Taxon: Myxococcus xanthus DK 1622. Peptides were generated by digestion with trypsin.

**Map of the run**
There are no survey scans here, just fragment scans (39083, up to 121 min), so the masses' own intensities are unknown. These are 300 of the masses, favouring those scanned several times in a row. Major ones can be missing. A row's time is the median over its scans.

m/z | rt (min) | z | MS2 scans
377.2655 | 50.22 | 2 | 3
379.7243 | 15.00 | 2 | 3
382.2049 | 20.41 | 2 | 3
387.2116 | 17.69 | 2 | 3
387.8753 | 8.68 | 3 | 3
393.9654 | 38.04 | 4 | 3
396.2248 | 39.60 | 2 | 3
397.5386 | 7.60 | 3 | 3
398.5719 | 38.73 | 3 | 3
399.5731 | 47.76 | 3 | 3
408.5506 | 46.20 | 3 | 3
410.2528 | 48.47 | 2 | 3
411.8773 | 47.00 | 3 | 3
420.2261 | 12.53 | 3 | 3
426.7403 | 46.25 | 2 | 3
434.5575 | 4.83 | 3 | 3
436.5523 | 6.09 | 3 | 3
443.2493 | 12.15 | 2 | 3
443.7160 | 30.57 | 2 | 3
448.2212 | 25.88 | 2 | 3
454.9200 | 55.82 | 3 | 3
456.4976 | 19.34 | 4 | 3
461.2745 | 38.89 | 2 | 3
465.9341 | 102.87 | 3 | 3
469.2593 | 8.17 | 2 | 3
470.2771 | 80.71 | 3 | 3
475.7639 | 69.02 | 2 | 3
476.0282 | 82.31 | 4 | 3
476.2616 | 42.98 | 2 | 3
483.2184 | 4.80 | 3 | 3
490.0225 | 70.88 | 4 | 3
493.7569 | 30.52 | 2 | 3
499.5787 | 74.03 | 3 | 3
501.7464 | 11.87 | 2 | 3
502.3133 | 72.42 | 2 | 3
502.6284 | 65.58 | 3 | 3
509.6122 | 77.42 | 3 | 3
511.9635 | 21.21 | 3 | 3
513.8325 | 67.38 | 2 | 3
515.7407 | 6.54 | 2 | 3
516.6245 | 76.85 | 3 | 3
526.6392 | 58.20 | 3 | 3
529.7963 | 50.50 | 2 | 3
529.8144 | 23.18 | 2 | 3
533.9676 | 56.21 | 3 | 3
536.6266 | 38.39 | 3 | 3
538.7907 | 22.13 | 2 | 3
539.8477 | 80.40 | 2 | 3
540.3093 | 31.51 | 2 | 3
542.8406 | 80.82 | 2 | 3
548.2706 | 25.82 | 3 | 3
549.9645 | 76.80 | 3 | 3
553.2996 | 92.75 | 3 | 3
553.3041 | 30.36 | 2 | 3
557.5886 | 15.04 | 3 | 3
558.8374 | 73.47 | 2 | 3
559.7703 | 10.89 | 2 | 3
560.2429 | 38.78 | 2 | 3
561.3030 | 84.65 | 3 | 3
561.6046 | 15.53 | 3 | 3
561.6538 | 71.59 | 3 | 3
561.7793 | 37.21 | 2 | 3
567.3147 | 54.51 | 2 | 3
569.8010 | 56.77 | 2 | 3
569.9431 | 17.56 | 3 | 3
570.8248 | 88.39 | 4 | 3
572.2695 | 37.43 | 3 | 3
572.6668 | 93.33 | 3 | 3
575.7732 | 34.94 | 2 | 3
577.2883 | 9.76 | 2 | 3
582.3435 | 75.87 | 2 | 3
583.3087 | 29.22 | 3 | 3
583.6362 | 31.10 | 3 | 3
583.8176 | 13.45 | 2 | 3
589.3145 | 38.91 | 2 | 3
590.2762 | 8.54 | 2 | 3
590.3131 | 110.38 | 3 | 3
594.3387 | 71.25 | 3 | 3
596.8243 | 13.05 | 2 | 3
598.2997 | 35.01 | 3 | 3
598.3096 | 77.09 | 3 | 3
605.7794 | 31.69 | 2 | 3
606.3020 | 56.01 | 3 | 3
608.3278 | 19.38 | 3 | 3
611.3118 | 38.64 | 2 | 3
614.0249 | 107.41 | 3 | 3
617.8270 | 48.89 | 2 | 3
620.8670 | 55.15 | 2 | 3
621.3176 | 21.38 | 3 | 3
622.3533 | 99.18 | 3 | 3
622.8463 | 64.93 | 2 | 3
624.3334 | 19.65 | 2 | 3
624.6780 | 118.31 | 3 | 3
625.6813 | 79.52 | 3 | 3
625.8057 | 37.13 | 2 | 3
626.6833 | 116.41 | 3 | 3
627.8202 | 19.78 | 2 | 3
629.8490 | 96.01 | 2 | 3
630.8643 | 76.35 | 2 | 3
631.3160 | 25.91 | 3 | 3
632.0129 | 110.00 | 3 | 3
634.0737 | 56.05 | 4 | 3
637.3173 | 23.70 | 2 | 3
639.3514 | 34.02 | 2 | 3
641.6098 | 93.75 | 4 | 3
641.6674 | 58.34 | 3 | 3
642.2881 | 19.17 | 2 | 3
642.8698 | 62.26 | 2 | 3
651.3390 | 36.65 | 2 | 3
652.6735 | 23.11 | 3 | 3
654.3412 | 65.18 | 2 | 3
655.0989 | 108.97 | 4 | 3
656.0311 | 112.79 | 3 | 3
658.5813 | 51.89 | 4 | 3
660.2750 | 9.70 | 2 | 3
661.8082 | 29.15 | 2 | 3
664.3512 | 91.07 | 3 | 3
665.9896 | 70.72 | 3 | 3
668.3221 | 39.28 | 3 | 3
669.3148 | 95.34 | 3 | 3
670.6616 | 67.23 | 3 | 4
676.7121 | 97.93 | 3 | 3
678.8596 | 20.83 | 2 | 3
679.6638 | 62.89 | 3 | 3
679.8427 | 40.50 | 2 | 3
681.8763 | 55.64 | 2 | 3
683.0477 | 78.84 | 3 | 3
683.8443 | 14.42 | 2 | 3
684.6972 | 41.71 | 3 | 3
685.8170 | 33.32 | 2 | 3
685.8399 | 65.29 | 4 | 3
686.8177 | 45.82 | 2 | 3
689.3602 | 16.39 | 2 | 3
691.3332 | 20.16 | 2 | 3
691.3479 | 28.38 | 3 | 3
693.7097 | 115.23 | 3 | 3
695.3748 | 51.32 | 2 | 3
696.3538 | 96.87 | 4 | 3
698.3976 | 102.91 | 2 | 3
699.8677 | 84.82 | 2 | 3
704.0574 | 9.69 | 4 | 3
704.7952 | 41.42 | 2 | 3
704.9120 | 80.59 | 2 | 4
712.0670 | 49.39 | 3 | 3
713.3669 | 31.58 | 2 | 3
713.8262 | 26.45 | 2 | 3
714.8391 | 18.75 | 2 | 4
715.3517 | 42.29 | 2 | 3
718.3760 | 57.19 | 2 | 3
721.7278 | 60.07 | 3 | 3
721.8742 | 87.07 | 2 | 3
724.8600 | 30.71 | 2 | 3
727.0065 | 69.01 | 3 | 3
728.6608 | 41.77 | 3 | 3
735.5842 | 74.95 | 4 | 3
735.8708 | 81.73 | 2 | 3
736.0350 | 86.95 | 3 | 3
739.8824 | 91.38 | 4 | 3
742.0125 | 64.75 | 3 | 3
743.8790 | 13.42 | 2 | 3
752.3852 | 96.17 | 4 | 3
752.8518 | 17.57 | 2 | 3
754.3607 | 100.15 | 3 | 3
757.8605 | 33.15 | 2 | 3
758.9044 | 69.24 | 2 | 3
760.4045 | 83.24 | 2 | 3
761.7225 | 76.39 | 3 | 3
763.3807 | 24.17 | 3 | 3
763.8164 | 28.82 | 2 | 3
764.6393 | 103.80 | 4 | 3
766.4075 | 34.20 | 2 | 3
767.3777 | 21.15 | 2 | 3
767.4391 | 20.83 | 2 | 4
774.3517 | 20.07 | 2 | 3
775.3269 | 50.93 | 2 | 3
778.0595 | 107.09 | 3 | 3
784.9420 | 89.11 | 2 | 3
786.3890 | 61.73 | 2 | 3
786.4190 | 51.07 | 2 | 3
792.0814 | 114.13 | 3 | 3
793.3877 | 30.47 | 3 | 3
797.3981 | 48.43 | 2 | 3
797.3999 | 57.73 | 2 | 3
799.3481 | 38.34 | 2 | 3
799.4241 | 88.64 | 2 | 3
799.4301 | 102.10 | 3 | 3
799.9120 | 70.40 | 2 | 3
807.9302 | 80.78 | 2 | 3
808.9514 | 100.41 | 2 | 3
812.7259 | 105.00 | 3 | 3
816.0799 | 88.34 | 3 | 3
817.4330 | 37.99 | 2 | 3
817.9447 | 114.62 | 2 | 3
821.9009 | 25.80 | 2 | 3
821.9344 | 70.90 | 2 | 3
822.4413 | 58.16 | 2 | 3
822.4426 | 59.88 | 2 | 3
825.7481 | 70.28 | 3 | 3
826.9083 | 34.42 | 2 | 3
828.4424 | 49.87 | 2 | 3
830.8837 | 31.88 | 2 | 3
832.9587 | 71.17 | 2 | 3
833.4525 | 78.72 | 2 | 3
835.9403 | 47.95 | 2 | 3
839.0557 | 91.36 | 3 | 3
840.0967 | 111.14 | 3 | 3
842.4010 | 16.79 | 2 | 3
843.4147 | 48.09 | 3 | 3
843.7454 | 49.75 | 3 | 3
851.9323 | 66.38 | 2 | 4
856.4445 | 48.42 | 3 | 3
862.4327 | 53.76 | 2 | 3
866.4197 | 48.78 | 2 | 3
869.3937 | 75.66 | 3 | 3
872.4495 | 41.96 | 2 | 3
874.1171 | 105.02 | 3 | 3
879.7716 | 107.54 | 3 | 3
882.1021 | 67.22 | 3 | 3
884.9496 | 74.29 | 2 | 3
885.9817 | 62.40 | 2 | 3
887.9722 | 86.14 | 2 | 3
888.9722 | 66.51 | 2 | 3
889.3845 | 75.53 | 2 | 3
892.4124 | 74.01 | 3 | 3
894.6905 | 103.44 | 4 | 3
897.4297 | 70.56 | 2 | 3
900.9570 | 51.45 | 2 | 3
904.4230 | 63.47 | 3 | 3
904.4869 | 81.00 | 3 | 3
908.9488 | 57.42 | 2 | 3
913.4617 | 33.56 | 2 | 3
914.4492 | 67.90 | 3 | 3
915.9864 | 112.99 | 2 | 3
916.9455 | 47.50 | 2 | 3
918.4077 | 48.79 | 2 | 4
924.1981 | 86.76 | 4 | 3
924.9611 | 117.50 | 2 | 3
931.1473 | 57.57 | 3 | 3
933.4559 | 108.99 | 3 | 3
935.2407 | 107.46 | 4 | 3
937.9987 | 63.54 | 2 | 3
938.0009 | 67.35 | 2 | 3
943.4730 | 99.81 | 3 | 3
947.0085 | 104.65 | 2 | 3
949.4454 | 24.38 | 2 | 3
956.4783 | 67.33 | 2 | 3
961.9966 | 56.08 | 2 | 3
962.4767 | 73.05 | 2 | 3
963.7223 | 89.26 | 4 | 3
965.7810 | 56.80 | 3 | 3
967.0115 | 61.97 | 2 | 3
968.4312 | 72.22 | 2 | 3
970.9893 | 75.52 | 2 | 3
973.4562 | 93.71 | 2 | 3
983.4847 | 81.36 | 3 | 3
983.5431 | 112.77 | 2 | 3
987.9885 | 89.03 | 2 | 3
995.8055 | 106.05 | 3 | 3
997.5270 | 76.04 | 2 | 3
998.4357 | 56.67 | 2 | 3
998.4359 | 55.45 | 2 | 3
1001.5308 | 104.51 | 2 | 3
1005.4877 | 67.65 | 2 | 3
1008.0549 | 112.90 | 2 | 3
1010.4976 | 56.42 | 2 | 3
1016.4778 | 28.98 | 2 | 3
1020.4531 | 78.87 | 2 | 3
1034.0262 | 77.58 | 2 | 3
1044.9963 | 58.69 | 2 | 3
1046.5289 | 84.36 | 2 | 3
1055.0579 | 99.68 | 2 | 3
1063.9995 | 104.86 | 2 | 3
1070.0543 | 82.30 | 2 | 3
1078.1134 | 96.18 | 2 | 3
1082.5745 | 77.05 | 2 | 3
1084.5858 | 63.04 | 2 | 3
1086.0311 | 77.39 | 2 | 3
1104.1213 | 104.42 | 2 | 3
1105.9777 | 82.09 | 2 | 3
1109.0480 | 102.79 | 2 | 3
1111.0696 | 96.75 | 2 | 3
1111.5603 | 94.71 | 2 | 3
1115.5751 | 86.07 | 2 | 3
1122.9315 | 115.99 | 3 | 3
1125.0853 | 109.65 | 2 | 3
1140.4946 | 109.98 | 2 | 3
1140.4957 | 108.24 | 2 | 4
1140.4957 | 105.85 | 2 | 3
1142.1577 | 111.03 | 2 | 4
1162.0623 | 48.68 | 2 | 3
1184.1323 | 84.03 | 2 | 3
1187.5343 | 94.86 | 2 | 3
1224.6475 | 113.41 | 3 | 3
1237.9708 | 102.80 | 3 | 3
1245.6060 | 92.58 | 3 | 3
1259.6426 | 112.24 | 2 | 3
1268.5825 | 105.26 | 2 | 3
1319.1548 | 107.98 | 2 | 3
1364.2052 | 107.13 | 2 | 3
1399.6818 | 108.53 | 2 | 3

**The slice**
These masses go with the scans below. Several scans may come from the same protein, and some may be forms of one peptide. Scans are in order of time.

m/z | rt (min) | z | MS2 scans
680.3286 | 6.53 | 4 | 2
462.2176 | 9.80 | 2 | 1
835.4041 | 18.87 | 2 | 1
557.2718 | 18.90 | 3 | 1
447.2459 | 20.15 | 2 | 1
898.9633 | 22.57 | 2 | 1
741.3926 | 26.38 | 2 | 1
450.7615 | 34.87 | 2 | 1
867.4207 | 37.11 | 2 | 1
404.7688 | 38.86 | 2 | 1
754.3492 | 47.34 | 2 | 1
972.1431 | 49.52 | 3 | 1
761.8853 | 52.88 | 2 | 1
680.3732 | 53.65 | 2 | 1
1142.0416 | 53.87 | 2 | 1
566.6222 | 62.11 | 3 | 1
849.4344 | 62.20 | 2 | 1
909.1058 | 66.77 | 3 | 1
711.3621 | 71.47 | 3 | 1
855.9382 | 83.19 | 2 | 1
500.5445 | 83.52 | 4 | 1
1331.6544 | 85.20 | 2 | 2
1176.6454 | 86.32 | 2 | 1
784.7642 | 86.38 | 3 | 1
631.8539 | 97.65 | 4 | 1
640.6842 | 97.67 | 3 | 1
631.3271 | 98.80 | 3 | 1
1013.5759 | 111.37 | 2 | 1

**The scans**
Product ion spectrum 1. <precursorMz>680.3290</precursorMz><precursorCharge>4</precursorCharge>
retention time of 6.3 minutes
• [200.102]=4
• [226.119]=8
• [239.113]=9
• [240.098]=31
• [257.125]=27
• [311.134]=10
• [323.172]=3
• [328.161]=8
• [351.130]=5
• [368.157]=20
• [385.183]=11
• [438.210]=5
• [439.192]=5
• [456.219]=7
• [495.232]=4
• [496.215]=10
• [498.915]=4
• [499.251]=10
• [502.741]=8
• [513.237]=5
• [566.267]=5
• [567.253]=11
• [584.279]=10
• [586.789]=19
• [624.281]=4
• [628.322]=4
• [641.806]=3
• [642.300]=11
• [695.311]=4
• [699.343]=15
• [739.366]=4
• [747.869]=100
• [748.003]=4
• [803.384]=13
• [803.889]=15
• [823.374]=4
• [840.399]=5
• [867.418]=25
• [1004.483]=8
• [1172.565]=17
Ranked matches:
1) QAQQQQQQQQPPQPAHGGGGQQHAR (90%)
Protein: Transcription termination factor Rho (rho, Q1D9H4)
Peak labels: y15++ 747.869 | internal QQ 257.125 | y9 867.418 | y12++ 586.789 | y12 1172.565 | y16-NH3++ isotope 803.889 | y14++ 699.343 | y16-NH3++ 803.384 | y13-NH3++ 642.300 | internal QQQ 385.183 | b5-NH3 567.253 | b3-NH3 311.134 | b5 584.279 | internal QP 226.119 | y10++ 502.741 | b3 328.161 | y10 1004.483 | b4 456.219 | b4-H2O 438.210 | b5-H2O 566.267 | b7 840.399 | b4-NH3 439.192 | y15+++ 498.915 | internal PPQPAH 628.322 | b6-NH3 695.311 | b7-NH3 823.374 | b2 200.102 | internal QPP 323.172

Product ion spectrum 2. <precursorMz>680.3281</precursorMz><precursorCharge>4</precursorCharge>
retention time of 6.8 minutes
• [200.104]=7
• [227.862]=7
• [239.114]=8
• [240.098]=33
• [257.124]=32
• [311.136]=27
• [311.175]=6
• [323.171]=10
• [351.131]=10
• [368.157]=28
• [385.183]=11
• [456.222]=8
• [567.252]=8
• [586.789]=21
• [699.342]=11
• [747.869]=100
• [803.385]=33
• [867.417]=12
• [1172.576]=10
Same precursor as scan 1. Shared peaks include that scan's b2, b4, y9, y12, y12++, y14++ and y15++.
Ranked matches:
1) QAQQQQQQQQPPQPAHGGGGQQHAR (90%)
Protein: Transcription termination factor Rho (rho, Q1D9H4)
Peak labels: y15++ 747.869 | y16-NH3++ 803.385 | internal QQ 257.124 | b3-NH3 311.136 | y12++ 586.789 | y9 867.417 | internal QQQ 385.183 | y14++ 699.342 | internal QPP 323.171 | y12 1172.576 | b4 456.222 | b5-NH3 567.252 | b2 200.104

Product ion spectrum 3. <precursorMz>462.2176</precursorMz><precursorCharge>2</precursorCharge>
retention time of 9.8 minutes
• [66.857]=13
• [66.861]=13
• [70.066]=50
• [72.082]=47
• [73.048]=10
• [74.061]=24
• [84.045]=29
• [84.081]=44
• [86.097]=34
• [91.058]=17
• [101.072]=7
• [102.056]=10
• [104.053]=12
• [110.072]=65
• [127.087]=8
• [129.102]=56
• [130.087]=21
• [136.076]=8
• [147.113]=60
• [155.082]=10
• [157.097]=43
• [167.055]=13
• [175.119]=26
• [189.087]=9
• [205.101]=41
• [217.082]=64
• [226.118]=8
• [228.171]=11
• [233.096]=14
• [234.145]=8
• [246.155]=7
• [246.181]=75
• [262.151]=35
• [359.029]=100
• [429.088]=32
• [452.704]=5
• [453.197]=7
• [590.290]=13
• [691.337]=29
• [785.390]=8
Ranked matches:
1) TMTGGVDSR (99%)
Protein: Transcription termination factor Rho (rho, Q1D9H4)
Peak labels: immonium V 72.082 | a2 205.101 | y2 262.151 | y7 691.337 | y1 175.119 | a1 74.061 | b2 233.096 | y6 590.290 | immonium M 104.053

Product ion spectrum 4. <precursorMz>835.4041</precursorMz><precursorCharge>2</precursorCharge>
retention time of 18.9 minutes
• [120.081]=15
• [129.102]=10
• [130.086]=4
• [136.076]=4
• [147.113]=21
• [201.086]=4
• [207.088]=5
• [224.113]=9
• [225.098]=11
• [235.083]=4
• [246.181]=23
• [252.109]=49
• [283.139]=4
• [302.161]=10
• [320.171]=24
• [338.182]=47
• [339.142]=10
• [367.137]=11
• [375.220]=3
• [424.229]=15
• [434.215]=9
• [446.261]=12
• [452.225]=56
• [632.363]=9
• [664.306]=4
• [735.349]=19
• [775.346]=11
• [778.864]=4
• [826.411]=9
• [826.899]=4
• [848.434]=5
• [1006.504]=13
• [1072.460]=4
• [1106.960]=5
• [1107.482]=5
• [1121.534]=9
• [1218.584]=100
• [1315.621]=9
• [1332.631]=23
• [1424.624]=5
Ranked matches:
1) LSHNPDGTSESVAEVK (99%)
Protein: Uncharacterized protein (MXAN_4641, Q1D3G6)
Peak labels: y12 1218.584 | b4 452.225 | internal HN 252.109 | b3 338.182 | b3-H2O 320.171 | y2 246.181 | y13 1332.631 | y1 147.113 | y14++ 735.349 | a4 424.229 | y10 1006.504 | y4 446.261 | internal SH 225.098 | internal SHN 339.142 | y1-H2O 129.102 | y11 1121.534 | b4-H2O 434.215 | y6 632.363 | internal HN-CO 224.113 | b14 1424.624 | y8 848.434 | internal SH-H2O 207.088 | y1-NH3 130.086 | b6 664.306 | internal AE 201.086 | y15++ 778.864 | p-NH3++ 826.899 | y3 375.220

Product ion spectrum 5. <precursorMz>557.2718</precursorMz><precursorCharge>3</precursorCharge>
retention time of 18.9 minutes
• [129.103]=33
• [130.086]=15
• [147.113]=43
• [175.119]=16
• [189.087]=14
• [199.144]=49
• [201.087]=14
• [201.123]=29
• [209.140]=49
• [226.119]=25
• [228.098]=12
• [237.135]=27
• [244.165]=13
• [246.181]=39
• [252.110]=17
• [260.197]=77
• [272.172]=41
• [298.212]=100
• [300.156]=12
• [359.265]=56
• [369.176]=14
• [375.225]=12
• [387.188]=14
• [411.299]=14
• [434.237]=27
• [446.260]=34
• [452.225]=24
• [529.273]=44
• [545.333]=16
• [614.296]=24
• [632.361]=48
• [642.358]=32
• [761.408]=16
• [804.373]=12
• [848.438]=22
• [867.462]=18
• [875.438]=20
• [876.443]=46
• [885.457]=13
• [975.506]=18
The same neutral mass as scan 4, in a different charge state and at about the same time. Shared peaks include scan 4's b4, y1, y2, y3, y4, y6 and y8.
Ranked matches:
1) LSHNPDGTSESVAEVK (99%)
Protein: Uncharacterized protein (MXAN_4641, Q1D3G6)
Peak labels: y6 632.361 | y1 147.113 | y2 246.181 | y4 446.260 | y1-H2O 129.103 | b2 201.123 | b4 452.225 | y8 848.438 | y7 761.408 | y5 545.333 | y1-NH3 130.086 | internal ESVA 387.188 | y3 375.225 | internal VAE 300.156

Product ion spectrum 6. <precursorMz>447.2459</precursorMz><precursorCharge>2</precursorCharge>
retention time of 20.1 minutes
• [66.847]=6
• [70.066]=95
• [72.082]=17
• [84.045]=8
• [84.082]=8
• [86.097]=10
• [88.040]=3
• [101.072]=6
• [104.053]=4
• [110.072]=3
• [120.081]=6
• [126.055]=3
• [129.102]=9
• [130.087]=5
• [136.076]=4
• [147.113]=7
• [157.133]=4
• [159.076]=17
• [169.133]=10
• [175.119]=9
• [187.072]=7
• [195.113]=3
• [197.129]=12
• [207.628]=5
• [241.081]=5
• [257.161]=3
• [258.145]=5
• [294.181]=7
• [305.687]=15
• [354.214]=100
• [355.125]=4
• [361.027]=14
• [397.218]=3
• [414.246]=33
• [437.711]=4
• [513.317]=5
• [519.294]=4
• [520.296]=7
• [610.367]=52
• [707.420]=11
Ranked matches:
1) DAPPVPAAR (99%)
Protein: Transcription termination factor Rho (rho, Q1D9H4)
Peak labels: y7++ 354.214 | immonium P 70.066 | y6 610.367 | y4 414.246 | a2 159.076 | immonium V 72.082 | y6++ 305.687 | internal PV 197.129 | y7 707.420 | internal PV-CO 169.133 | y1 175.119 | internal PPV 294.181 | b2 187.072 | y5 513.317 | y4++ 207.628 | y4-NH3 397.218 | y5++ 257.161 | internal PP 195.113 | a1 88.040

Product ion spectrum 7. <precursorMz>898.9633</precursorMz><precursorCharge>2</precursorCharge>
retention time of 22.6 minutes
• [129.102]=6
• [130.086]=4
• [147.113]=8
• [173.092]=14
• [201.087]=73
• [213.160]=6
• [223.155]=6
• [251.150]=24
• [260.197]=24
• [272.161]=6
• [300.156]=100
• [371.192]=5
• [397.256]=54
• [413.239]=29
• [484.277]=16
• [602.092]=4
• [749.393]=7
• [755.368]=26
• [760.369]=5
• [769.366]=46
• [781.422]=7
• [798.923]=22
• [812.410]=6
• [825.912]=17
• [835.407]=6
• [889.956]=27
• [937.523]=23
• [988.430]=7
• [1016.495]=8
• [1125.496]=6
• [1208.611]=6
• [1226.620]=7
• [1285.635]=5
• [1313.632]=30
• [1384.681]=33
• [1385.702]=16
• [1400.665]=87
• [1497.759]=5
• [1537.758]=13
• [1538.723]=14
Ranked matches:
1) AEVLASSSDRPTADHLK (99%)
Protein: Transcription termination factor Rho (rho, Q1D9H4)
Peak labels: b3 300.156 | b14 1400.665 | b2 201.087 | y3 397.256 | b15++ 769.366 | y13 1384.681 | y12 1313.632 | b4 413.239 | p-H2O++ 889.956 | internal HL 251.150 | y2 260.197 | y8 937.523 | y15++ 798.923 | b16++ 825.912 | b5 484.277 | a2 173.092 | y1 147.113 | b10 1016.495 | y7 781.422 | y14++ 749.393 | y11 1226.620 | internal VL 213.160 | internal HL-CO 223.155 | y11-H2O 1208.611 | a3 272.161 | y1-H2O 129.102 | y14 1497.759 | b13 1285.635 | b15-H2O++ 760.369 | y1-NH3 130.086

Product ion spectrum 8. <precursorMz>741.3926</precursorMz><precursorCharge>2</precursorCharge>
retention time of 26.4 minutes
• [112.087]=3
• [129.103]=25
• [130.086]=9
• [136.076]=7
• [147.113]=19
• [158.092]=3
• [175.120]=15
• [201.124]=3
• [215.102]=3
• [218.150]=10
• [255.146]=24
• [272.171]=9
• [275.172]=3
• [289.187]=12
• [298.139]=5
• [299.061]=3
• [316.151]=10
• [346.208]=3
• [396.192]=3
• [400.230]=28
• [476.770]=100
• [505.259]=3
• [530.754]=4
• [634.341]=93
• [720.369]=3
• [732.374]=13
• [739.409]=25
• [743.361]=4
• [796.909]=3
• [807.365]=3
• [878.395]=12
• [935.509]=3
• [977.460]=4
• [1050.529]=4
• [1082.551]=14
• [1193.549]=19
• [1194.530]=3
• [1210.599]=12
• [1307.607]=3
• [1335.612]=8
Ranked matches:
1) VDTVDGRPLEGAPR (99%)
Protein: Transcription termination factor Rho (rho, Q1D9H4)
Peak labels: y9++ 476.770 | y12++ 634.341 | y4 400.230 | y7 739.409 | y2-NH3 255.146 | y1 175.120 | b10 1082.551 | b12 1210.599 | b3 316.151 | y2 272.171 | b3-H2O 298.139 | b7 743.361 | y10-NH3 1050.529 | internal TV 201.124 | b2 215.102 | y1-NH3 158.092 | immonium R-NH3 112.087
Another precursor seems to contribute: TRDAYEAAVTDAAK/2 at m/z 741.37, with y1 147.113 | y2 218.150 | y3 289.187 | y5 505.259 | b7 807.365 | b8 878.395 | b11 1193.549 | b13 1335.612

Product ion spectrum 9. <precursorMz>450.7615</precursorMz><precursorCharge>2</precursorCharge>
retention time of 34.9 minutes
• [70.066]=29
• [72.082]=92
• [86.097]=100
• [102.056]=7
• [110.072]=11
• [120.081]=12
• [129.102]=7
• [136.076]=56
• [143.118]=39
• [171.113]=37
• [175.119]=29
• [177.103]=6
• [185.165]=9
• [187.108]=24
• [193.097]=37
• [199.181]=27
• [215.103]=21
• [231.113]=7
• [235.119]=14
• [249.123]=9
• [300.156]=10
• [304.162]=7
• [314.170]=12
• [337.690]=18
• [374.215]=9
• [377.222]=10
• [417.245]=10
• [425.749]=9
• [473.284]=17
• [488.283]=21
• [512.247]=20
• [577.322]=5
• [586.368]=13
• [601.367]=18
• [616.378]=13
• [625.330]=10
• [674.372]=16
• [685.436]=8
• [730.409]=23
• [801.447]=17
Ranked matches:
1) VAELALER (99%)
Protein: Transcription termination factor Rho (rho, Q1D9H4)
Peak labels: immonium L/I 86.097 | immonium V 72.082 | a2 143.118 | b2 171.113 | y1 175.119 | y6 730.409 | y4 488.283 | y5 601.367 | y7 801.447 | y3 417.245 | b3 300.156 | immonium E 102.056 | y2 304.162
Another precursor seems to contribute: DVVIVGAAR/2 at m/z 450.27, with b2 215.103 | b3 314.170 | y4 374.215 | y5 473.284 | y6 586.368 | y7 685.436

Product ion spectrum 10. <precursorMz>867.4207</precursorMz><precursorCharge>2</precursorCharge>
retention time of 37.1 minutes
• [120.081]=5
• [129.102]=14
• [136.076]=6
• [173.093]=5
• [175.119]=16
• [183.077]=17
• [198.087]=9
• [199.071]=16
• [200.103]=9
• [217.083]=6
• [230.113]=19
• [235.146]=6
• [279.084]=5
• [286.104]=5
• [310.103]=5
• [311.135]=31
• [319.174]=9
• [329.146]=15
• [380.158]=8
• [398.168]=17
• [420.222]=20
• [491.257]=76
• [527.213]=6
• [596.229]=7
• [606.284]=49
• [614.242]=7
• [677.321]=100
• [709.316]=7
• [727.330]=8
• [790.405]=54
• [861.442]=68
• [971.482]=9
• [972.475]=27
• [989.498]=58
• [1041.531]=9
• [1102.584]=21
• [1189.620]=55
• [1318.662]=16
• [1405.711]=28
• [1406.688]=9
Ranked matches:
1) EAQSESLQAIAN[Deamidated]ATGSR (99%)
Protein: DUF676 domain-containing protein (MXAN_2037, Q1DAQ6)
Peak labels: y7 677.321 | y5 491.257 | y9 861.442 | y10 989.498 | y12 1189.620 | y8 790.405 | y6 606.284 | b3-H2O 311.135 | y10-NH3 972.475 | y11 1102.584 | y4 420.222 | internal ATG 230.113 | b4-H2O 398.168 | b2-H2O 183.077 | y1 175.119 | internal SE-H2O 199.071 | y13 1318.662 | b3 329.146 | y3 319.174 | internal AQ 200.103 | y10-H2O 971.482 | b7-H2O 727.330 | b6-H2O 614.242 | internal SE 217.083 | b5-H2O 527.213 | a2 173.093

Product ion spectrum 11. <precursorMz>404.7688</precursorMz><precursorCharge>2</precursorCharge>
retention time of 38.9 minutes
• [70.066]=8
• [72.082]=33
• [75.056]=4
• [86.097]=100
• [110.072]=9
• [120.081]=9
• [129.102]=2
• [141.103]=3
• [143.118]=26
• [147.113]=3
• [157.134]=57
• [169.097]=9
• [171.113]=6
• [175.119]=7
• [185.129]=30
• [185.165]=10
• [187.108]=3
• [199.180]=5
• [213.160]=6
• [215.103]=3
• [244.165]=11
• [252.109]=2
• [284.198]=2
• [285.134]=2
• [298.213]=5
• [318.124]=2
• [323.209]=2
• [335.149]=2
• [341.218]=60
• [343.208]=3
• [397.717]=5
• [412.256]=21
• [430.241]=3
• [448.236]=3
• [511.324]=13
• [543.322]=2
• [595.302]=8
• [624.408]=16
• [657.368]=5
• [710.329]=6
Ranked matches:
1) ALIVAPPK (99%)
Protein: Transcription termination factor Rho (rho, Q1D9H4)
Peak labels: immonium L/I 86.097 | y3 341.218 | a2 157.134 | immonium V 72.082 | b2 185.129 | internal VA-CO 143.118 | y4 412.256 | y6 624.408 | y5 511.324 | y2 244.165 | internal IV-CO 185.165 | internal AP 169.097 | immonium P 70.066 | internal IV 213.160 | internal VA 171.113 | b3 298.213 | internal AP-CO 141.103 | y1 147.113 | y3-H2O 323.209 | y1-H2O 129.102 | internal IVA 284.198

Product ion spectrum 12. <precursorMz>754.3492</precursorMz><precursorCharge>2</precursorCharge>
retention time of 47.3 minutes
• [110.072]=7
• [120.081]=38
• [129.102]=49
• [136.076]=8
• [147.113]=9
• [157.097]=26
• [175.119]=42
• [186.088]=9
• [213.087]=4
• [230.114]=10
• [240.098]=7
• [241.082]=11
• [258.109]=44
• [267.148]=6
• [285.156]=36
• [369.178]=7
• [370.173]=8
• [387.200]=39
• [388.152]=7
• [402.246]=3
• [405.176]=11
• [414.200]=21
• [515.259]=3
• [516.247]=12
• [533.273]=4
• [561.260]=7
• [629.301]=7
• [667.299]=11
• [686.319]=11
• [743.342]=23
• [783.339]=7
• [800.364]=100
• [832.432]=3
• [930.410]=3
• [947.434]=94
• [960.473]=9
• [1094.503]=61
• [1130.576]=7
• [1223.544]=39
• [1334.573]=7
Ranked matches:
1) GVQEFFGGGNQPDR (99%)
Protein: DUF676 domain-containing protein (MXAN_2037, Q1DAQ6)
Peak labels: y8 800.364 | y9 947.434 | y10 1094.503 | a2 129.102 | internal QE 258.109 | y1 175.119 | y3 387.200 | y11 1223.544 | immonium F 120.081 | b3 285.156 | b2 157.097 | y7 743.342 | b4 414.200 | y6 686.319 | y12-H2O++ 667.299 | internal QEF 405.176 | internal QE-CO 230.114 | y3-NH3 370.173 | internal QE-H2O 240.098 | y8-NH3 783.339 | y12-NH3 1334.573 | y5 629.301 | b3-H2O 267.148 | internal PD 213.087 | y4 515.259 | y9-NH3 930.410

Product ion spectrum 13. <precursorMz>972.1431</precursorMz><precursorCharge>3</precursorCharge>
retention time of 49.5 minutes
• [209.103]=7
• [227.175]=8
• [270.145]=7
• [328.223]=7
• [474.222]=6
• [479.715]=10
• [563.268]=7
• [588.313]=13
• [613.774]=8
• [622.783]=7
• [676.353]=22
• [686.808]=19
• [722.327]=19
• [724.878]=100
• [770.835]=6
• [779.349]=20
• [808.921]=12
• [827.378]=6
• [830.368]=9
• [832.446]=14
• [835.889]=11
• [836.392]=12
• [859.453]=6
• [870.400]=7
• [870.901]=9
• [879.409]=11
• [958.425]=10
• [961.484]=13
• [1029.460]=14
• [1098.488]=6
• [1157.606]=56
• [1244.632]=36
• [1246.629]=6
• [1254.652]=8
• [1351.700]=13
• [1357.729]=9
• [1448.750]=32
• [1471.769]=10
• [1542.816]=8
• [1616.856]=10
Ranked matches:
1) HAQHGGGGQQASQQANLSPVEGVLDTEAK (99%)
Protein: Transcription termination factor Rho (rho, Q1D9H4)
Peak labels: y11 1157.606 | y12 1244.632 | y6 676.353 | b16++ 779.349 | b15++ 722.327 | b14++ 686.808 | y8 832.446 | b11 1029.460 | y9 961.484 | b17++ isotope 836.392 | b18++ 879.409 | b17++ 835.889 | y14 1471.769 | b10++ 479.715 | b10 958.425 | y13 1357.729 | b18-NH3++ 870.901 | b9 830.368 | y15 1542.816 | b13-H2O++ 613.774 | y5 563.268 | b18-H2O++ 870.400 | b13++ 622.783 | b2 209.103 | b4 474.222 | b12-H2O 1098.488 | b16-NH3++ 770.835 | b17-NH3++ 827.378
Another precursor seems to contribute: IITPAPPPASSPGAVPSTQR/2 at m/z 972.53, with b2 227.175 | b3 328.223 | y5 588.313 | y13 1254.652 | y14 1351.700 | y15 1448.750

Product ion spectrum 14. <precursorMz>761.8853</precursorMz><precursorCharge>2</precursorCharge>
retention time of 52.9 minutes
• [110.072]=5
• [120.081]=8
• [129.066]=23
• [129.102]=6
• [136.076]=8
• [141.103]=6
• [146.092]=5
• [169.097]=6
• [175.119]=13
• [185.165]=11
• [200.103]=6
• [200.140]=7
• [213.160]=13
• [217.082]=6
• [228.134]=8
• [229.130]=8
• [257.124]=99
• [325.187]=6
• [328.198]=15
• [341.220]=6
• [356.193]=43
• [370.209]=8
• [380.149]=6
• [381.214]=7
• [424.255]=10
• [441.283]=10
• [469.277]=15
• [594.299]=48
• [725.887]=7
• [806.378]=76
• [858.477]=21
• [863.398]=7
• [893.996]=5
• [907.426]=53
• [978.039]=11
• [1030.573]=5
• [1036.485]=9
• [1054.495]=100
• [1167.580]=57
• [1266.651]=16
Ranked matches:
1) GAQVLFTPDGQAYR (99%)
Protein: Transcription termination factor Rho (rho, Q1D9H4)
Peak labels: y9 1054.495 | b3 257.124 | y7 806.378 | y10 1167.580 | y8 907.426 | y5 594.299 | b4 356.193 | b2 129.066 | y11 1266.651 | b5 469.277 | a4 328.198 | y1 175.119 | internal VL 213.160 | internal VL-CO 185.165 | a5 441.283 | y9-H2O 1036.485 | internal QV 228.134 | immonium Y 136.076 | a3 229.130 | immonium F 120.081 | internal QV-CO 200.140 | internal QVL 341.220 | internal AQ 200.103

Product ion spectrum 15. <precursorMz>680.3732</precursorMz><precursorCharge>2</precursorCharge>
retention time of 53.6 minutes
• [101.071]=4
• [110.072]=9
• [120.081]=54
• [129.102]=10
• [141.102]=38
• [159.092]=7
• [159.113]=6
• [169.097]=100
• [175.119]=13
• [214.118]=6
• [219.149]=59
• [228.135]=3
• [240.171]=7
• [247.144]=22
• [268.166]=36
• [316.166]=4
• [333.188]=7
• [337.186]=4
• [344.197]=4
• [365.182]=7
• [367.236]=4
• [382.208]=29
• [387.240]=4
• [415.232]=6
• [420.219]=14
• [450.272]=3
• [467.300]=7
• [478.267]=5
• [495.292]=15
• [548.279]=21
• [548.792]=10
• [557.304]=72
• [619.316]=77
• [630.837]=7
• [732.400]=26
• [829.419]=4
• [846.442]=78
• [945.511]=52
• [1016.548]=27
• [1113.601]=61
Ranked matches:
1) VFPAVNIAQSGTR (99%)
Protein: Transcription termination factor Rho (rho, Q1D9H4)
Peak labels: internal PA 169.097 | y8 846.442 | y6 619.316 | y11++ 557.304 | y11 1113.601 | a2 219.149 | immonium F 120.081 | y9 945.511 | internal PA-CO 141.102 | internal PAV 268.166 | internal PAVN 382.208 | y10 1016.548 | y7 732.400 | b2 247.144 | y5 548.279 | internal PAVNI 495.292 | y4 420.219 | y1 175.119 | y11-NH3++ 548.792 | y12++ 630.837 | y3 333.188 | internal VN 214.118 | b4 415.232 | internal FPA 316.166 | b3 344.197 | immonium Q 101.071 | y8-NH3 829.419 | a4 387.240 | internal NI 228.135

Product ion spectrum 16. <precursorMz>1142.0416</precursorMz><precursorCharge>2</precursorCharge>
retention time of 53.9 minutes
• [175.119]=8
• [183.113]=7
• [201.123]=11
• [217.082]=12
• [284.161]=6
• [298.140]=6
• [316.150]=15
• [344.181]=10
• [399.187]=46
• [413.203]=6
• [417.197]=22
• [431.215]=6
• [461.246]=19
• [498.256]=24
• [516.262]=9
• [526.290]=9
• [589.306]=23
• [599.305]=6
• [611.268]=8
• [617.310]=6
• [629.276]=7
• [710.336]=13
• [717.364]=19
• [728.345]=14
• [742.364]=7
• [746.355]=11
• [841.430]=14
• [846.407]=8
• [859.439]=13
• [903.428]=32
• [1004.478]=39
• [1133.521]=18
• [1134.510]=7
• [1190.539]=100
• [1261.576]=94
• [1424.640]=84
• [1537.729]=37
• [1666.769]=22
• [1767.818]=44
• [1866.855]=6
Ranked matches:
1) TDVTVTELYAGETGEQGAGGTAR (99%)
Protein: Uncharacterized protein (MXAN_4641, Q1D3G6)
Peak labels: y13 1190.539 | y14 1261.576 | y15 1424.640 | b4-H2O 399.187 | y18 1767.818 | y11 1004.478 | y16 1537.729 | y10 903.428 | b5-H2O 498.256 | y7 589.306 | y17 1666.769 | b4 417.197 | y8 717.364 | y5 461.246 | y12 1133.521 | b3 316.150 | b8-H2O 841.430 | b7-H2O 728.345 | b8 859.439 | b2 217.082 | internal VT 201.123 | b7 746.355 | internal TEL 344.181 | b5 516.262 | y1 175.119 | y9 846.407 | internal VT-H2O 183.113 | b6 617.310 | b3-H2O 298.140 | b6-H2O 599.305 | internal TVTE 431.215

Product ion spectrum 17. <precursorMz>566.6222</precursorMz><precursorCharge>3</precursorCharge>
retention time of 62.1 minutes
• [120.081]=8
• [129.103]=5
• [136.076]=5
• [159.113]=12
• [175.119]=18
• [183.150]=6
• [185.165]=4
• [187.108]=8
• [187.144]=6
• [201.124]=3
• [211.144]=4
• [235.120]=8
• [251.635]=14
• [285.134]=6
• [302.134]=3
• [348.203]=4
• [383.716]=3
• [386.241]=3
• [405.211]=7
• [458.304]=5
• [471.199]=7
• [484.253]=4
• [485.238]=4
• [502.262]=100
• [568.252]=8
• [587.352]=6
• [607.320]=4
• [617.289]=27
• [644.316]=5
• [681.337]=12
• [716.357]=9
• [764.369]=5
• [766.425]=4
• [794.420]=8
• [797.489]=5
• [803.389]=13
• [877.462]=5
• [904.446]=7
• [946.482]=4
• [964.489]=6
Ranked matches:
1) LPHFADLTSVDPTER (99%)
Protein: Transcription termination factor Rho (rho, Q1D9H4)
Peak labels: y4 502.262 | y5 617.289 | y1 175.119 | y4++ 251.635 | y7 803.389 | internal SV-CO 159.113 | b6 681.337 | y6 716.357 | immonium F 120.081 | internal SV 187.108 | internal PH 235.120 | internal PHFAD 568.252 | b7 794.420 | internal HFAD 471.199 | y3 405.211 | b9-H2O 964.489 | a2 183.150 | internal HF 285.134 | b8-H2O 877.462 | y4-H2O 484.253 | y4-NH3 485.238 | b2 211.144 | b3 348.203 | a7 766.425 | internal SVD 302.134

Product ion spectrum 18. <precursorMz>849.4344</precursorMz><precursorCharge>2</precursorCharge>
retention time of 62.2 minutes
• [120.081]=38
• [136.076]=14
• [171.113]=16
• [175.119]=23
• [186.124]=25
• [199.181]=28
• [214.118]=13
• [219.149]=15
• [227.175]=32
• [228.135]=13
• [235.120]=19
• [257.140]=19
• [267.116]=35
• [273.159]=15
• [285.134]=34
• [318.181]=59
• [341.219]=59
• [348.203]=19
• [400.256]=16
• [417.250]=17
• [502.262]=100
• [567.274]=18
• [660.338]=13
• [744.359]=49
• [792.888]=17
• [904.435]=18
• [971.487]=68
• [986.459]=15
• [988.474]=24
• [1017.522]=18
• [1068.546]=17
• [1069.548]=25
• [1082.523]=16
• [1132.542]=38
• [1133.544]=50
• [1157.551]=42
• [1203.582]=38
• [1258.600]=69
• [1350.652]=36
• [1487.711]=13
The same neutral mass as scan 17, in a different charge state and at about the same time. Recurring here: scan 17's b3, y1 and y4.
Ranked matches:
1) LPHFADLTSVDPTER (90%)
Protein: Transcription termination factor Rho (rho, Q1D9H4)
Peak labels: y4 502.262 | y10 isotope 1133.544 | y13++ 744.359 | y11 1203.582 | immonium F 120.081 | y10 1132.542 | y12 1350.652 | y1 175.119 | b3 348.203 | y8 904.435 | y9 1017.522 | y14++ 792.888 | y13 1487.711
Another precursor seems to contribute: ILNVTGEPVDEMGPVK/2 at m/z 849.44, with b2 227.175 | b3 341.219 | y4 400.256 | y6 660.338 | y9 971.487 | y11 1157.551 | y12 1258.600

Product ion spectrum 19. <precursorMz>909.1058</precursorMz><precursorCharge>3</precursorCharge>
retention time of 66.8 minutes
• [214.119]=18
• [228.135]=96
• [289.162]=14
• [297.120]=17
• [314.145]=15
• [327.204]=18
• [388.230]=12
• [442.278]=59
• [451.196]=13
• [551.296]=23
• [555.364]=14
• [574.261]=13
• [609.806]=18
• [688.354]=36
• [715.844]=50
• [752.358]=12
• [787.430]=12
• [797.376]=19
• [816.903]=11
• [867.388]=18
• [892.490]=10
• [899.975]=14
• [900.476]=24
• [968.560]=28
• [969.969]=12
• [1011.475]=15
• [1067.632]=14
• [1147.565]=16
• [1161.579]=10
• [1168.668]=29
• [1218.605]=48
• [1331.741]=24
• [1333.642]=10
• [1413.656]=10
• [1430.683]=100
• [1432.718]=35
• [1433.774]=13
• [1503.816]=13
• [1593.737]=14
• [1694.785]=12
Ranked matches:
1) INVETFGGAAATYPDGPNYVHYVNR (99%)
Protein: DUF676 domain-containing protein (MXAN_2037, Q1DAQ6)
Peak labels: y12 1430.683 | b2 228.135 | y12++ 715.844 | y10 1218.605 | y5 688.354 | y4 551.296 | y13++ 797.376 | b3 327.204 | internal NV 214.119 | y10++ 609.806 | y19++ 1011.475 | y13 1593.737 | y2 289.162 | y6 787.430 | y14 1694.785 | y3 388.230 | y12-NH3 1413.656 | y11 1333.642 | y9 1161.579
Another precursor seems to contribute: QGQATYTVNAEVIPGLR/2 at m/z 908.98, with b3 314.145 | y4 442.278 | y5 555.364 | y9 968.560 | y11 1168.668 | y12 1331.741 | y14 1503.816

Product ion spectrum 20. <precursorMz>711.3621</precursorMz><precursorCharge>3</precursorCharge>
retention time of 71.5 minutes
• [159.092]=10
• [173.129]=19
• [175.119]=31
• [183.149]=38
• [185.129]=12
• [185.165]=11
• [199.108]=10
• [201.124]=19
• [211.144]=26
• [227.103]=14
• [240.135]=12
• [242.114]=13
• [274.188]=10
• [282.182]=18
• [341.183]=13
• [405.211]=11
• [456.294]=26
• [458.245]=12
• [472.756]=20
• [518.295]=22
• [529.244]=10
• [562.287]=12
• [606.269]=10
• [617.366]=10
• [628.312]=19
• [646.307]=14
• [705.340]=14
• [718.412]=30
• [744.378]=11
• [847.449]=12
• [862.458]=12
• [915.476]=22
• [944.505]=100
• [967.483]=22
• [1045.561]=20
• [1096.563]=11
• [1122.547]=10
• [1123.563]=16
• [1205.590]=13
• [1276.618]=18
Ranked matches:
1) VTGTVGMPIAC[Carbamidomethyl]TPETVITER (99%)
Protein: Uncharacterized protein (MXAN_4641, Q1D3G6)
Peak labels: y8 944.505 | internal PI-CO 183.149 | y1 175.119 | y6 718.412 | internal PI 211.144 | y4 518.295 | y9 1045.561 | y8++ 472.756 | b2 201.124 | b7-H2O 628.312 | a2 173.129 | internal PIA 282.182 | y11 1276.618 | internal PE 227.103 | b4-H2O 341.183 | y10 1205.590 | internal IA 185.129 | b3-H2O 240.135 | y7 847.449 | y3 405.211 | y5 617.366 | internal TP 199.108

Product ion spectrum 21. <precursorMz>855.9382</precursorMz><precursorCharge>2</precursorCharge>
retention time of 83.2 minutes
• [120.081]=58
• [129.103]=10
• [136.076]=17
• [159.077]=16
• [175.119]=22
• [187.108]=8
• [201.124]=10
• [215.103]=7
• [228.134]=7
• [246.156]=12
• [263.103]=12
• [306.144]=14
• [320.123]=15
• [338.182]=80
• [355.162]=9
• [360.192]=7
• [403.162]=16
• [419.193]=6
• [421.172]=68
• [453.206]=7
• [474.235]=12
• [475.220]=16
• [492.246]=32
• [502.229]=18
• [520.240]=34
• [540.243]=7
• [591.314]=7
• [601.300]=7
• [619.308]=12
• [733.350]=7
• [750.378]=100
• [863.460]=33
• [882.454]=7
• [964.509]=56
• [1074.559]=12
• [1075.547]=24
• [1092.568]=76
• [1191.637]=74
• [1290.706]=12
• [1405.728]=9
Ranked matches:
1) TGFDVVQTLPLSDYR (99%)
Protein: Uncharacterized protein (MXAN_4641, Q1D3G6)
Peak labels: y6 750.378 | y2 338.182 | y9 1092.568 | y10 1191.637 | b4 421.172 | immonium F 120.081 | y8 964.509 | b5 520.240 | y7 863.460 | a5 492.246 | y9-NH3 1075.547 | y1 175.119 | b5-H2O 502.229 | immonium Y 136.076 | b2 159.077 | b4-H2O 403.162 | internal GFD 320.123 | b3 306.144 | b6 619.308 | y9-H2O 1074.559 | y11 1290.706 | internal FD 263.103 | internal LS 201.124 | y12 1405.728 | internal DV-CO 187.108 | y3 453.206 | y6-NH3 733.350 | internal DV 215.103 | internal VQ 228.134 | y4 540.243 | a6 591.314 | b6-H2O 601.300 | internal GFDV 419.193

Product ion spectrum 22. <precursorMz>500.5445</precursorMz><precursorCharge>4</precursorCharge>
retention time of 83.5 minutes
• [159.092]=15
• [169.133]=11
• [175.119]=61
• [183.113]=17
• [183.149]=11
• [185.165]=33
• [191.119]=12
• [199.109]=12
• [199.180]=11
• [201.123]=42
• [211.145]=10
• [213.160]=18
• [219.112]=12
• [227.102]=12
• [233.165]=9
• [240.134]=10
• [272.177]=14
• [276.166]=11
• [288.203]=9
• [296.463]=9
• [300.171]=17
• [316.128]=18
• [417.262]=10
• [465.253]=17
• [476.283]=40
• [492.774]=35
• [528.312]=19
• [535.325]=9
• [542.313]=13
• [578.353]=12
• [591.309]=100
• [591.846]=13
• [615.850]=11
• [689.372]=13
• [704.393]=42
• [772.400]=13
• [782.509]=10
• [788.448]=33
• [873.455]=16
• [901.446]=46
Ranked matches:
1) RLVESGKDVVVLLDSITR (90%)
Protein: Transcription termination factor Rho (rho, Q1D9H4)
Peak labels: y5 591.309 | y1 175.119 | y6 704.393 | y4 476.283 | b9++ 492.774 | b10++ 542.313 | b11++ 591.846 | y2 276.166

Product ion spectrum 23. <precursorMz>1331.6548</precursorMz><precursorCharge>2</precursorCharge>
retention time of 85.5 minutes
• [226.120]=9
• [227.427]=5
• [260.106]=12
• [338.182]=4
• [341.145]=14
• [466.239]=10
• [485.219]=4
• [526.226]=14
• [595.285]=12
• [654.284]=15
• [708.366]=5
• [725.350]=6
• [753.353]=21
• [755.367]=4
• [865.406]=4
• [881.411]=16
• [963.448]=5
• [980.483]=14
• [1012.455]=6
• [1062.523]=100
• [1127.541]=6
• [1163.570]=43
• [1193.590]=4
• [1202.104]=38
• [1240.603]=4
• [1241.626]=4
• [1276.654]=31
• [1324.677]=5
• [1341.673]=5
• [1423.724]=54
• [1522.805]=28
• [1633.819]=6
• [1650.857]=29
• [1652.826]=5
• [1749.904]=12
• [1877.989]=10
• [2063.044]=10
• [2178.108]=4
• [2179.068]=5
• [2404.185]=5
Ranked matches:
1) MQPGADGQQVQVFLTPQELEQYR (99%)
Protein: Transcription termination factor Rho (rho, Q1D9H4)
Peak labels: y8 1062.523 | y11 1423.724 | y9 1163.570 | y21++ 1202.104 | y10 1276.654 | y13 1650.857 | y12 1522.805 | internal PGAD 341.145 | internal PGADGQ 526.226 | y14 1749.904 | y4 595.285 | b2 260.106 | y3 466.239 | y17 2063.044 | y15 1877.989 | internal QP 226.120 | b10 1012.455 | y13-NH3 1633.819 | internal PQELEQ 725.350 | y5 708.366 | b20-H2O 2179.068 | y21-NH3++ 1193.590 | y18 2178.108 | y2 338.182 | b5 485.219

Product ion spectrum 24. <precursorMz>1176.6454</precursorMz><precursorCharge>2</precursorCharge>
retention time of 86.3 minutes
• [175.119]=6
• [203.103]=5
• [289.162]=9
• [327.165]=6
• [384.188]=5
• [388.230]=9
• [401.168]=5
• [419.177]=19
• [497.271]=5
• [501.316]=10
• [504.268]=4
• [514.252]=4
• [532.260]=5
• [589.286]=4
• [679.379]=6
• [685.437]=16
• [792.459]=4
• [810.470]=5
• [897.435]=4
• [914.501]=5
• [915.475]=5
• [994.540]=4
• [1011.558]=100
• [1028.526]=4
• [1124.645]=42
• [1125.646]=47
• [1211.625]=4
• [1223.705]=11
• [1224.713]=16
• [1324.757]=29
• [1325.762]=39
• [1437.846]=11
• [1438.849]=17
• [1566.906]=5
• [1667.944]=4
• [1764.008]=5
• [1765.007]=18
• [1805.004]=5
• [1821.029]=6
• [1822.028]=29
Ranked matches:
1) TTTDIGPTQLTVLPGGDAIIVNR (99%)
Protein: Uncharacterized protein (MXAN_4641, Q1D3G6)
Peak labels: y10 1011.558 | y11 isotope 1125.646 | y11 1124.645 | y13 isotope 1325.762 | y13 1324.757 | b4 419.177 | y14 isotope 1438.849 | y12 isotope 1224.713 | y6 685.437 | y12 1223.705 | y14 1437.846 | y4 501.316 | y2 289.162 | y3 388.230 | y1 175.119 | internal PTQ 327.165 | y18 1821.029 | b2 203.103 | internal GPTQ 384.188 | y9 914.501 | b4-H2O 401.168 | b5 532.260 | y17 1764.008 | b12-NH3 1211.625 | b5-H2O 514.252 | b9-H2O 897.435 | b6 589.286 | b10 1028.526 | a5 504.268 | y10-NH3 994.540

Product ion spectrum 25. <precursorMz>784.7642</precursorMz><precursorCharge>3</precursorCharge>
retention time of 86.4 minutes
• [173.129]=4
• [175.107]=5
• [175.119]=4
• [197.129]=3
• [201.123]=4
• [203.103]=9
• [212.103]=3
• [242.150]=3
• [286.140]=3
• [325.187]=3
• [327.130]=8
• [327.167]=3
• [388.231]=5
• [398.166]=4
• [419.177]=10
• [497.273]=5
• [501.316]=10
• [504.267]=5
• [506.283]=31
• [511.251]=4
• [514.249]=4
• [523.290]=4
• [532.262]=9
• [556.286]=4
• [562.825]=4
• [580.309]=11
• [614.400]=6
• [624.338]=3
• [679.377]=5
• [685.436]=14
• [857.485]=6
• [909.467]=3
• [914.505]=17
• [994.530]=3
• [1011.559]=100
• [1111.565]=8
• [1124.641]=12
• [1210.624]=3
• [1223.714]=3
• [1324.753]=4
Same neutral mass as scan 24, at another charge and at about the same time. Shared peaks include scan 24's y3, y4, y6, y9, y10, y11, y12 and y13.
Ranked matches:
1) TTTDIGPTQLTVLPGGDAIIVNR (99%)
Protein: Uncharacterized protein (MXAN_4641, Q1D3G6)
Peak labels: y10 1011.559 | y10++ 506.283 | y9 914.505 | y6 685.436 | y11 1124.641 | b4 419.177 | y4 501.316 | b5 532.262 | b2 203.103 | b11-H2O 1111.565 | internal PGGD 327.130 | y8 857.485 | y5 614.400 | y3 388.231 | a2 175.107 | a5 504.267 | y10-H2O++ 497.273 | internal PGGDA 398.166 | y11++ 562.825 | y1 175.119 | b5-H2O 514.249 | internal PGGDAI 511.251 | internal TV 201.123 | internal TV-CO 173.129 | y13 1324.753 | y12 1223.714 | internal QL 242.150 | b3-H2O 286.140 | y10-NH3 994.530 | internal PTQ 327.167 | internal PGG 212.103 | b12-H2O 1210.624 | internal LPGG 325.187

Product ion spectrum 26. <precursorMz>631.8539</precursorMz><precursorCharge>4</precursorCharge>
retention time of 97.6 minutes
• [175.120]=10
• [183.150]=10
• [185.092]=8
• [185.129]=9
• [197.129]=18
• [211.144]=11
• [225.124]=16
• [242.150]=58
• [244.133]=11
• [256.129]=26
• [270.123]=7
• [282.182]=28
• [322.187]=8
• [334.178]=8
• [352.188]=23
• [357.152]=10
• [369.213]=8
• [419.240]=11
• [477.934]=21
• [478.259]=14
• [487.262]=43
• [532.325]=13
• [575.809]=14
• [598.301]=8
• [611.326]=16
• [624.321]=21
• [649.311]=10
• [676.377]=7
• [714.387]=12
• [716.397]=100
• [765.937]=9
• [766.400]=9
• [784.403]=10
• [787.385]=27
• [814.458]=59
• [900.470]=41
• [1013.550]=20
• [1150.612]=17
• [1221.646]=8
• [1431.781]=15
Ranked matches:
1) LQWTSPALPVPLAHILYHPGASR (99%)
Protein: Uncharacterized protein (MXAN_4641, Q1D3G6)
Peak labels: y13++ 716.397 | y15++ 814.458 | b2 242.150 | y5 487.262 | y8 900.470 | internal PAL 282.182 | y7 787.385 | internal SPA 256.129 | y6 624.321 | y13+++ 477.934 | y9 1013.550 | internal PV 197.129 | y10 1150.612 | y11++ 611.326 | b2-NH3 225.124 | y13 1431.781 | y10++ 575.809 | internal PLAHI 532.325 | internal LP 211.144 | internal PLAH 419.240 | y5++ 244.133 | b7 784.403 | internal LP-CO 183.150 | y1 175.120 | y14++ 765.937 | internal AL 185.129 | internal SP 185.092 | b5-H2O 598.301 | internal SPAL 369.213 | y11 1221.646 | internal LAH 322.187

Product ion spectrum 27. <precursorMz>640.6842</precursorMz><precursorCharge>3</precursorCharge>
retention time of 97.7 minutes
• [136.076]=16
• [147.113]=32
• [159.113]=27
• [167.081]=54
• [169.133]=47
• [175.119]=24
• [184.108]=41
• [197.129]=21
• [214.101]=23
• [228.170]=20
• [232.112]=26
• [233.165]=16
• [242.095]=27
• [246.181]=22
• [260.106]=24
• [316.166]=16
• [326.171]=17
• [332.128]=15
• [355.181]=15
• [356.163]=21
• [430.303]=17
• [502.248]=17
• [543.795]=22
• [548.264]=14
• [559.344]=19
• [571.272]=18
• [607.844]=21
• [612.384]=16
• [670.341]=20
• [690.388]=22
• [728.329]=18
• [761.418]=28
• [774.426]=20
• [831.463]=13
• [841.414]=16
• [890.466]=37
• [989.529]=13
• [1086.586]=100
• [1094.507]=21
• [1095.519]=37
Ranked matches:
1) QMLFSVKPVEAMEALVK (99%)
Protein: Transcription termination factor Rho (rho, Q1D9H4)
Peak labels: y10 1086.586 | internal PV-CO 169.133 | y8 890.466 | y1 147.113 | y7 761.418 | b2-H2O 242.095 | a2 232.112 | b2 260.106 | y2 246.181 | y6 690.388 | y10++ 543.795 | y11++ 607.844 | internal PV 197.129 | b3-NH3 356.163 | y2-H2O 228.170 | y14++ 774.426 | y5 559.344 | y4 430.303 | b4-H2O 502.248 | internal PVE 326.171 | internal EAM 332.128 | b3-H2O 355.181 | y9 989.529

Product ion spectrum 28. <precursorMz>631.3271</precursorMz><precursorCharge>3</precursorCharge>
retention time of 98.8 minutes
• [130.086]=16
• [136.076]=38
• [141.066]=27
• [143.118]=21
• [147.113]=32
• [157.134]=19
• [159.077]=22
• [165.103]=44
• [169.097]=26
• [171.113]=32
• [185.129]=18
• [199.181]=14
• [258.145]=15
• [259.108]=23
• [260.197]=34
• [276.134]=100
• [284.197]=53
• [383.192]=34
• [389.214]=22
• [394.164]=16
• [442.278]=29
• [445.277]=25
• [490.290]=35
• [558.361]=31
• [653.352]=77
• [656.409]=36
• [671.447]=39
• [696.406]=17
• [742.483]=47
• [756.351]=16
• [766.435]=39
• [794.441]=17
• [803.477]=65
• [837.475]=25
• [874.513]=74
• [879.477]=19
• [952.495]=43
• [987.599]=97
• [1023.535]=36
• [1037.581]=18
Ranked matches:
1) GTNPAVDTLADALYTEIK (50%)
2) GTNPAVDTLADALYTELK (50%)
Mass alone cannot separate the I and L versions.
Protein: DUF676 domain-containing protein (MXAN_2037, Q1DAQ6)
Peak labels, assuming the first: y5 653.352 | y8 952.495 | y6 766.435 | immonium Y 136.076 | y9 1023.535 | y4 490.290 | y2 260.197 | internal PAVD 383.192 | y1 147.113 | b2-H2O 141.066 | y7 837.475 | b2 159.077 | internal YTE 394.164 | b8 756.351 | y1-NH3 130.086
Another precursor seems to contribute: IGLIGGGQIGGNLALLAVQK/3 at m/z 631.38, with b2 171.113 | b3 284.197 | y4 445.277 | y5 558.361 | y6 671.447 | b8 696.406 | y7 742.483 | b12 1037.581

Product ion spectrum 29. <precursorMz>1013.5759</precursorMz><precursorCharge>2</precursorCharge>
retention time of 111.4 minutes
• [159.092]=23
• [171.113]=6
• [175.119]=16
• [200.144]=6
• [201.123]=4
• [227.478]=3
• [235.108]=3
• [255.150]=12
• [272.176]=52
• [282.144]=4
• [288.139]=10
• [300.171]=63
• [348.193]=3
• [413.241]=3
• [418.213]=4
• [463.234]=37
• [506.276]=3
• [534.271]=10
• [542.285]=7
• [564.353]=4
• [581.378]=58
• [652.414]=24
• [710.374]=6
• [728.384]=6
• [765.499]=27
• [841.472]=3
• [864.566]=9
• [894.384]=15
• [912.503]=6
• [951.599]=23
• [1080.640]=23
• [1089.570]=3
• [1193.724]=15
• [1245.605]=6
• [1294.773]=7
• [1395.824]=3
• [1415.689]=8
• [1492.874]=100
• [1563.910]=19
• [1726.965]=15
Ranked matches:
1) WLYAPTTLESVIAPPLVR (99%)
Protein: Uncharacterized protein (MXAN_4641, Q1D3G6)
Peak labels: y14 1492.874 | b2 300.171 | y5 581.378 | a2 272.176 | b3 463.234 | y7 765.499 | y6 652.414 | y9 951.599 | immonium W 159.092 | y10 1080.640 | y15 1563.910 | y1 175.119 | y16 1726.965 | y11 1193.724 | b4 534.271 | y8 864.566 | internal PTTLE 542.285 | y12 1294.773 | y5-NH3 564.353 | y13 1395.824 | a4 506.276 | internal PTTL 413.241 | internal YA 235.108 | internal LYA 348.193

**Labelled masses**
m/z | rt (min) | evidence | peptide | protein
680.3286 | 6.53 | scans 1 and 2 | QAQQQQQQQQPPQPAHGGGGQQHAR | rho
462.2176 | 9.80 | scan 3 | TMTGGVDSR | rho
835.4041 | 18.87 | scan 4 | LSHNPDGTSESVAEVK | Uncharacterized protein (Q1D3G6)
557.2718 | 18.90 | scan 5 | LSHNPDGTSESVAEVK | Uncharacterized protein (Q1D3G6)
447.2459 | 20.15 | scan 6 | DAPPVPAAR | rho
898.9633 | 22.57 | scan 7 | AEVLASSSDRPTADHLK | rho
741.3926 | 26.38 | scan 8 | VDTVDGRPLEGAPR | rho
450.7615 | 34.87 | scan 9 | VAELALER | rho
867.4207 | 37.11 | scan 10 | EAQSESLQAIAN[Deamidated]ATGSR | DUF676 domain-containing protein (Q1DAQ6)
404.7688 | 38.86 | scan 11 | ALIVAPPK | rho
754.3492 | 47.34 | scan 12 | GVQEFFGGGNQPDR | DUF676 domain-containing protein (Q1DAQ6)
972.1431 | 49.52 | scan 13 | HAQHGGGGQQASQQANLSPVEGVLDTEAK | rho
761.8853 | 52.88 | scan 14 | GAQVLFTPDGQAYR | rho
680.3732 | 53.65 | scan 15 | VFPAVNIAQSGTR | rho
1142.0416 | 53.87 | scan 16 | TDVTVTELYAGETGEQGAGGTAR | Uncharacterized protein (Q1D3G6)
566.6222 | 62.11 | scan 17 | LPHFADLTSVDPTER | rho
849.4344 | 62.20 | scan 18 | LPHFADLTSVDPTER | rho
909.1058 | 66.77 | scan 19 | INVETFGGAAATYPDGPNYVHYVNR | DUF676 domain-containing protein (Q1DAQ6)
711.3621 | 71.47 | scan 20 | VTGTVGMPIAC[Carbamidomethyl]TPETVITER | Uncharacterized protein (Q1D3G6)
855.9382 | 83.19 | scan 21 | TGFDVVQTLPLSDYR | Uncharacterized protein (Q1D3G6)
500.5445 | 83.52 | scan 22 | RLVESGKDVVVLLDSITR | rho
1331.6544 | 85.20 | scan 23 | MQPGADGQQVQVFLTPQELEQYR | rho
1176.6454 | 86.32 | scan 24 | TTTDIGPTQLTVLPGGDAIIVNR | Uncharacterized protein (Q1D3G6)
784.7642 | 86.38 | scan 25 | TTTDIGPTQLTVLPGGDAIIVNR | Uncharacterized protein (Q1D3G6)
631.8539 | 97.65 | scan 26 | LQWTSPALPVPLAHILYHPGASR | Uncharacterized protein (Q1D3G6)
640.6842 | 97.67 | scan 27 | QMLFSVKPVEAMEALVK | rho
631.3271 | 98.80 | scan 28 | GTNPAVDTLADALYTEIK (I or L uncertain) | DUF676 domain-containing protein (Q1DAQ6)
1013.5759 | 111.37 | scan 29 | WLYAPTTLESVIAPPLVR | Uncharacterized protein (Q1D3G6)

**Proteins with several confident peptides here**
- Scans 1, 2, 3, 6, 7, 8, 9, 11, 13, 14, 15, 17, 18, 22, 23 and 27: 14 peptides of Transcription termination factor Rho (rho, Q1D9H4). These scans cover residues 62-70, 123-159, 162-215, 269-297, 324-331, 375-399, 402-419, 434-442, 504-516 and 535-551 of its 566 residues.
- Scans 4, 5, 16, 20, 21, 24, 25, 26 and 29: 7 peptides of Uncharacterized protein (MXAN_4641, Q1D3G6). These scans cover residues 185-204, 233-255, 262-295, 314-336, 390-412 and 515-529 of its 533 residues.
- Scans 10, 12, 19 and 28: 4 peptides of DUF676 domain-containing protein (MXAN_2037, Q1DAQ6). These scans cover residues 75-88, 137-153, 179-196 and 242-266 of its 332 residues.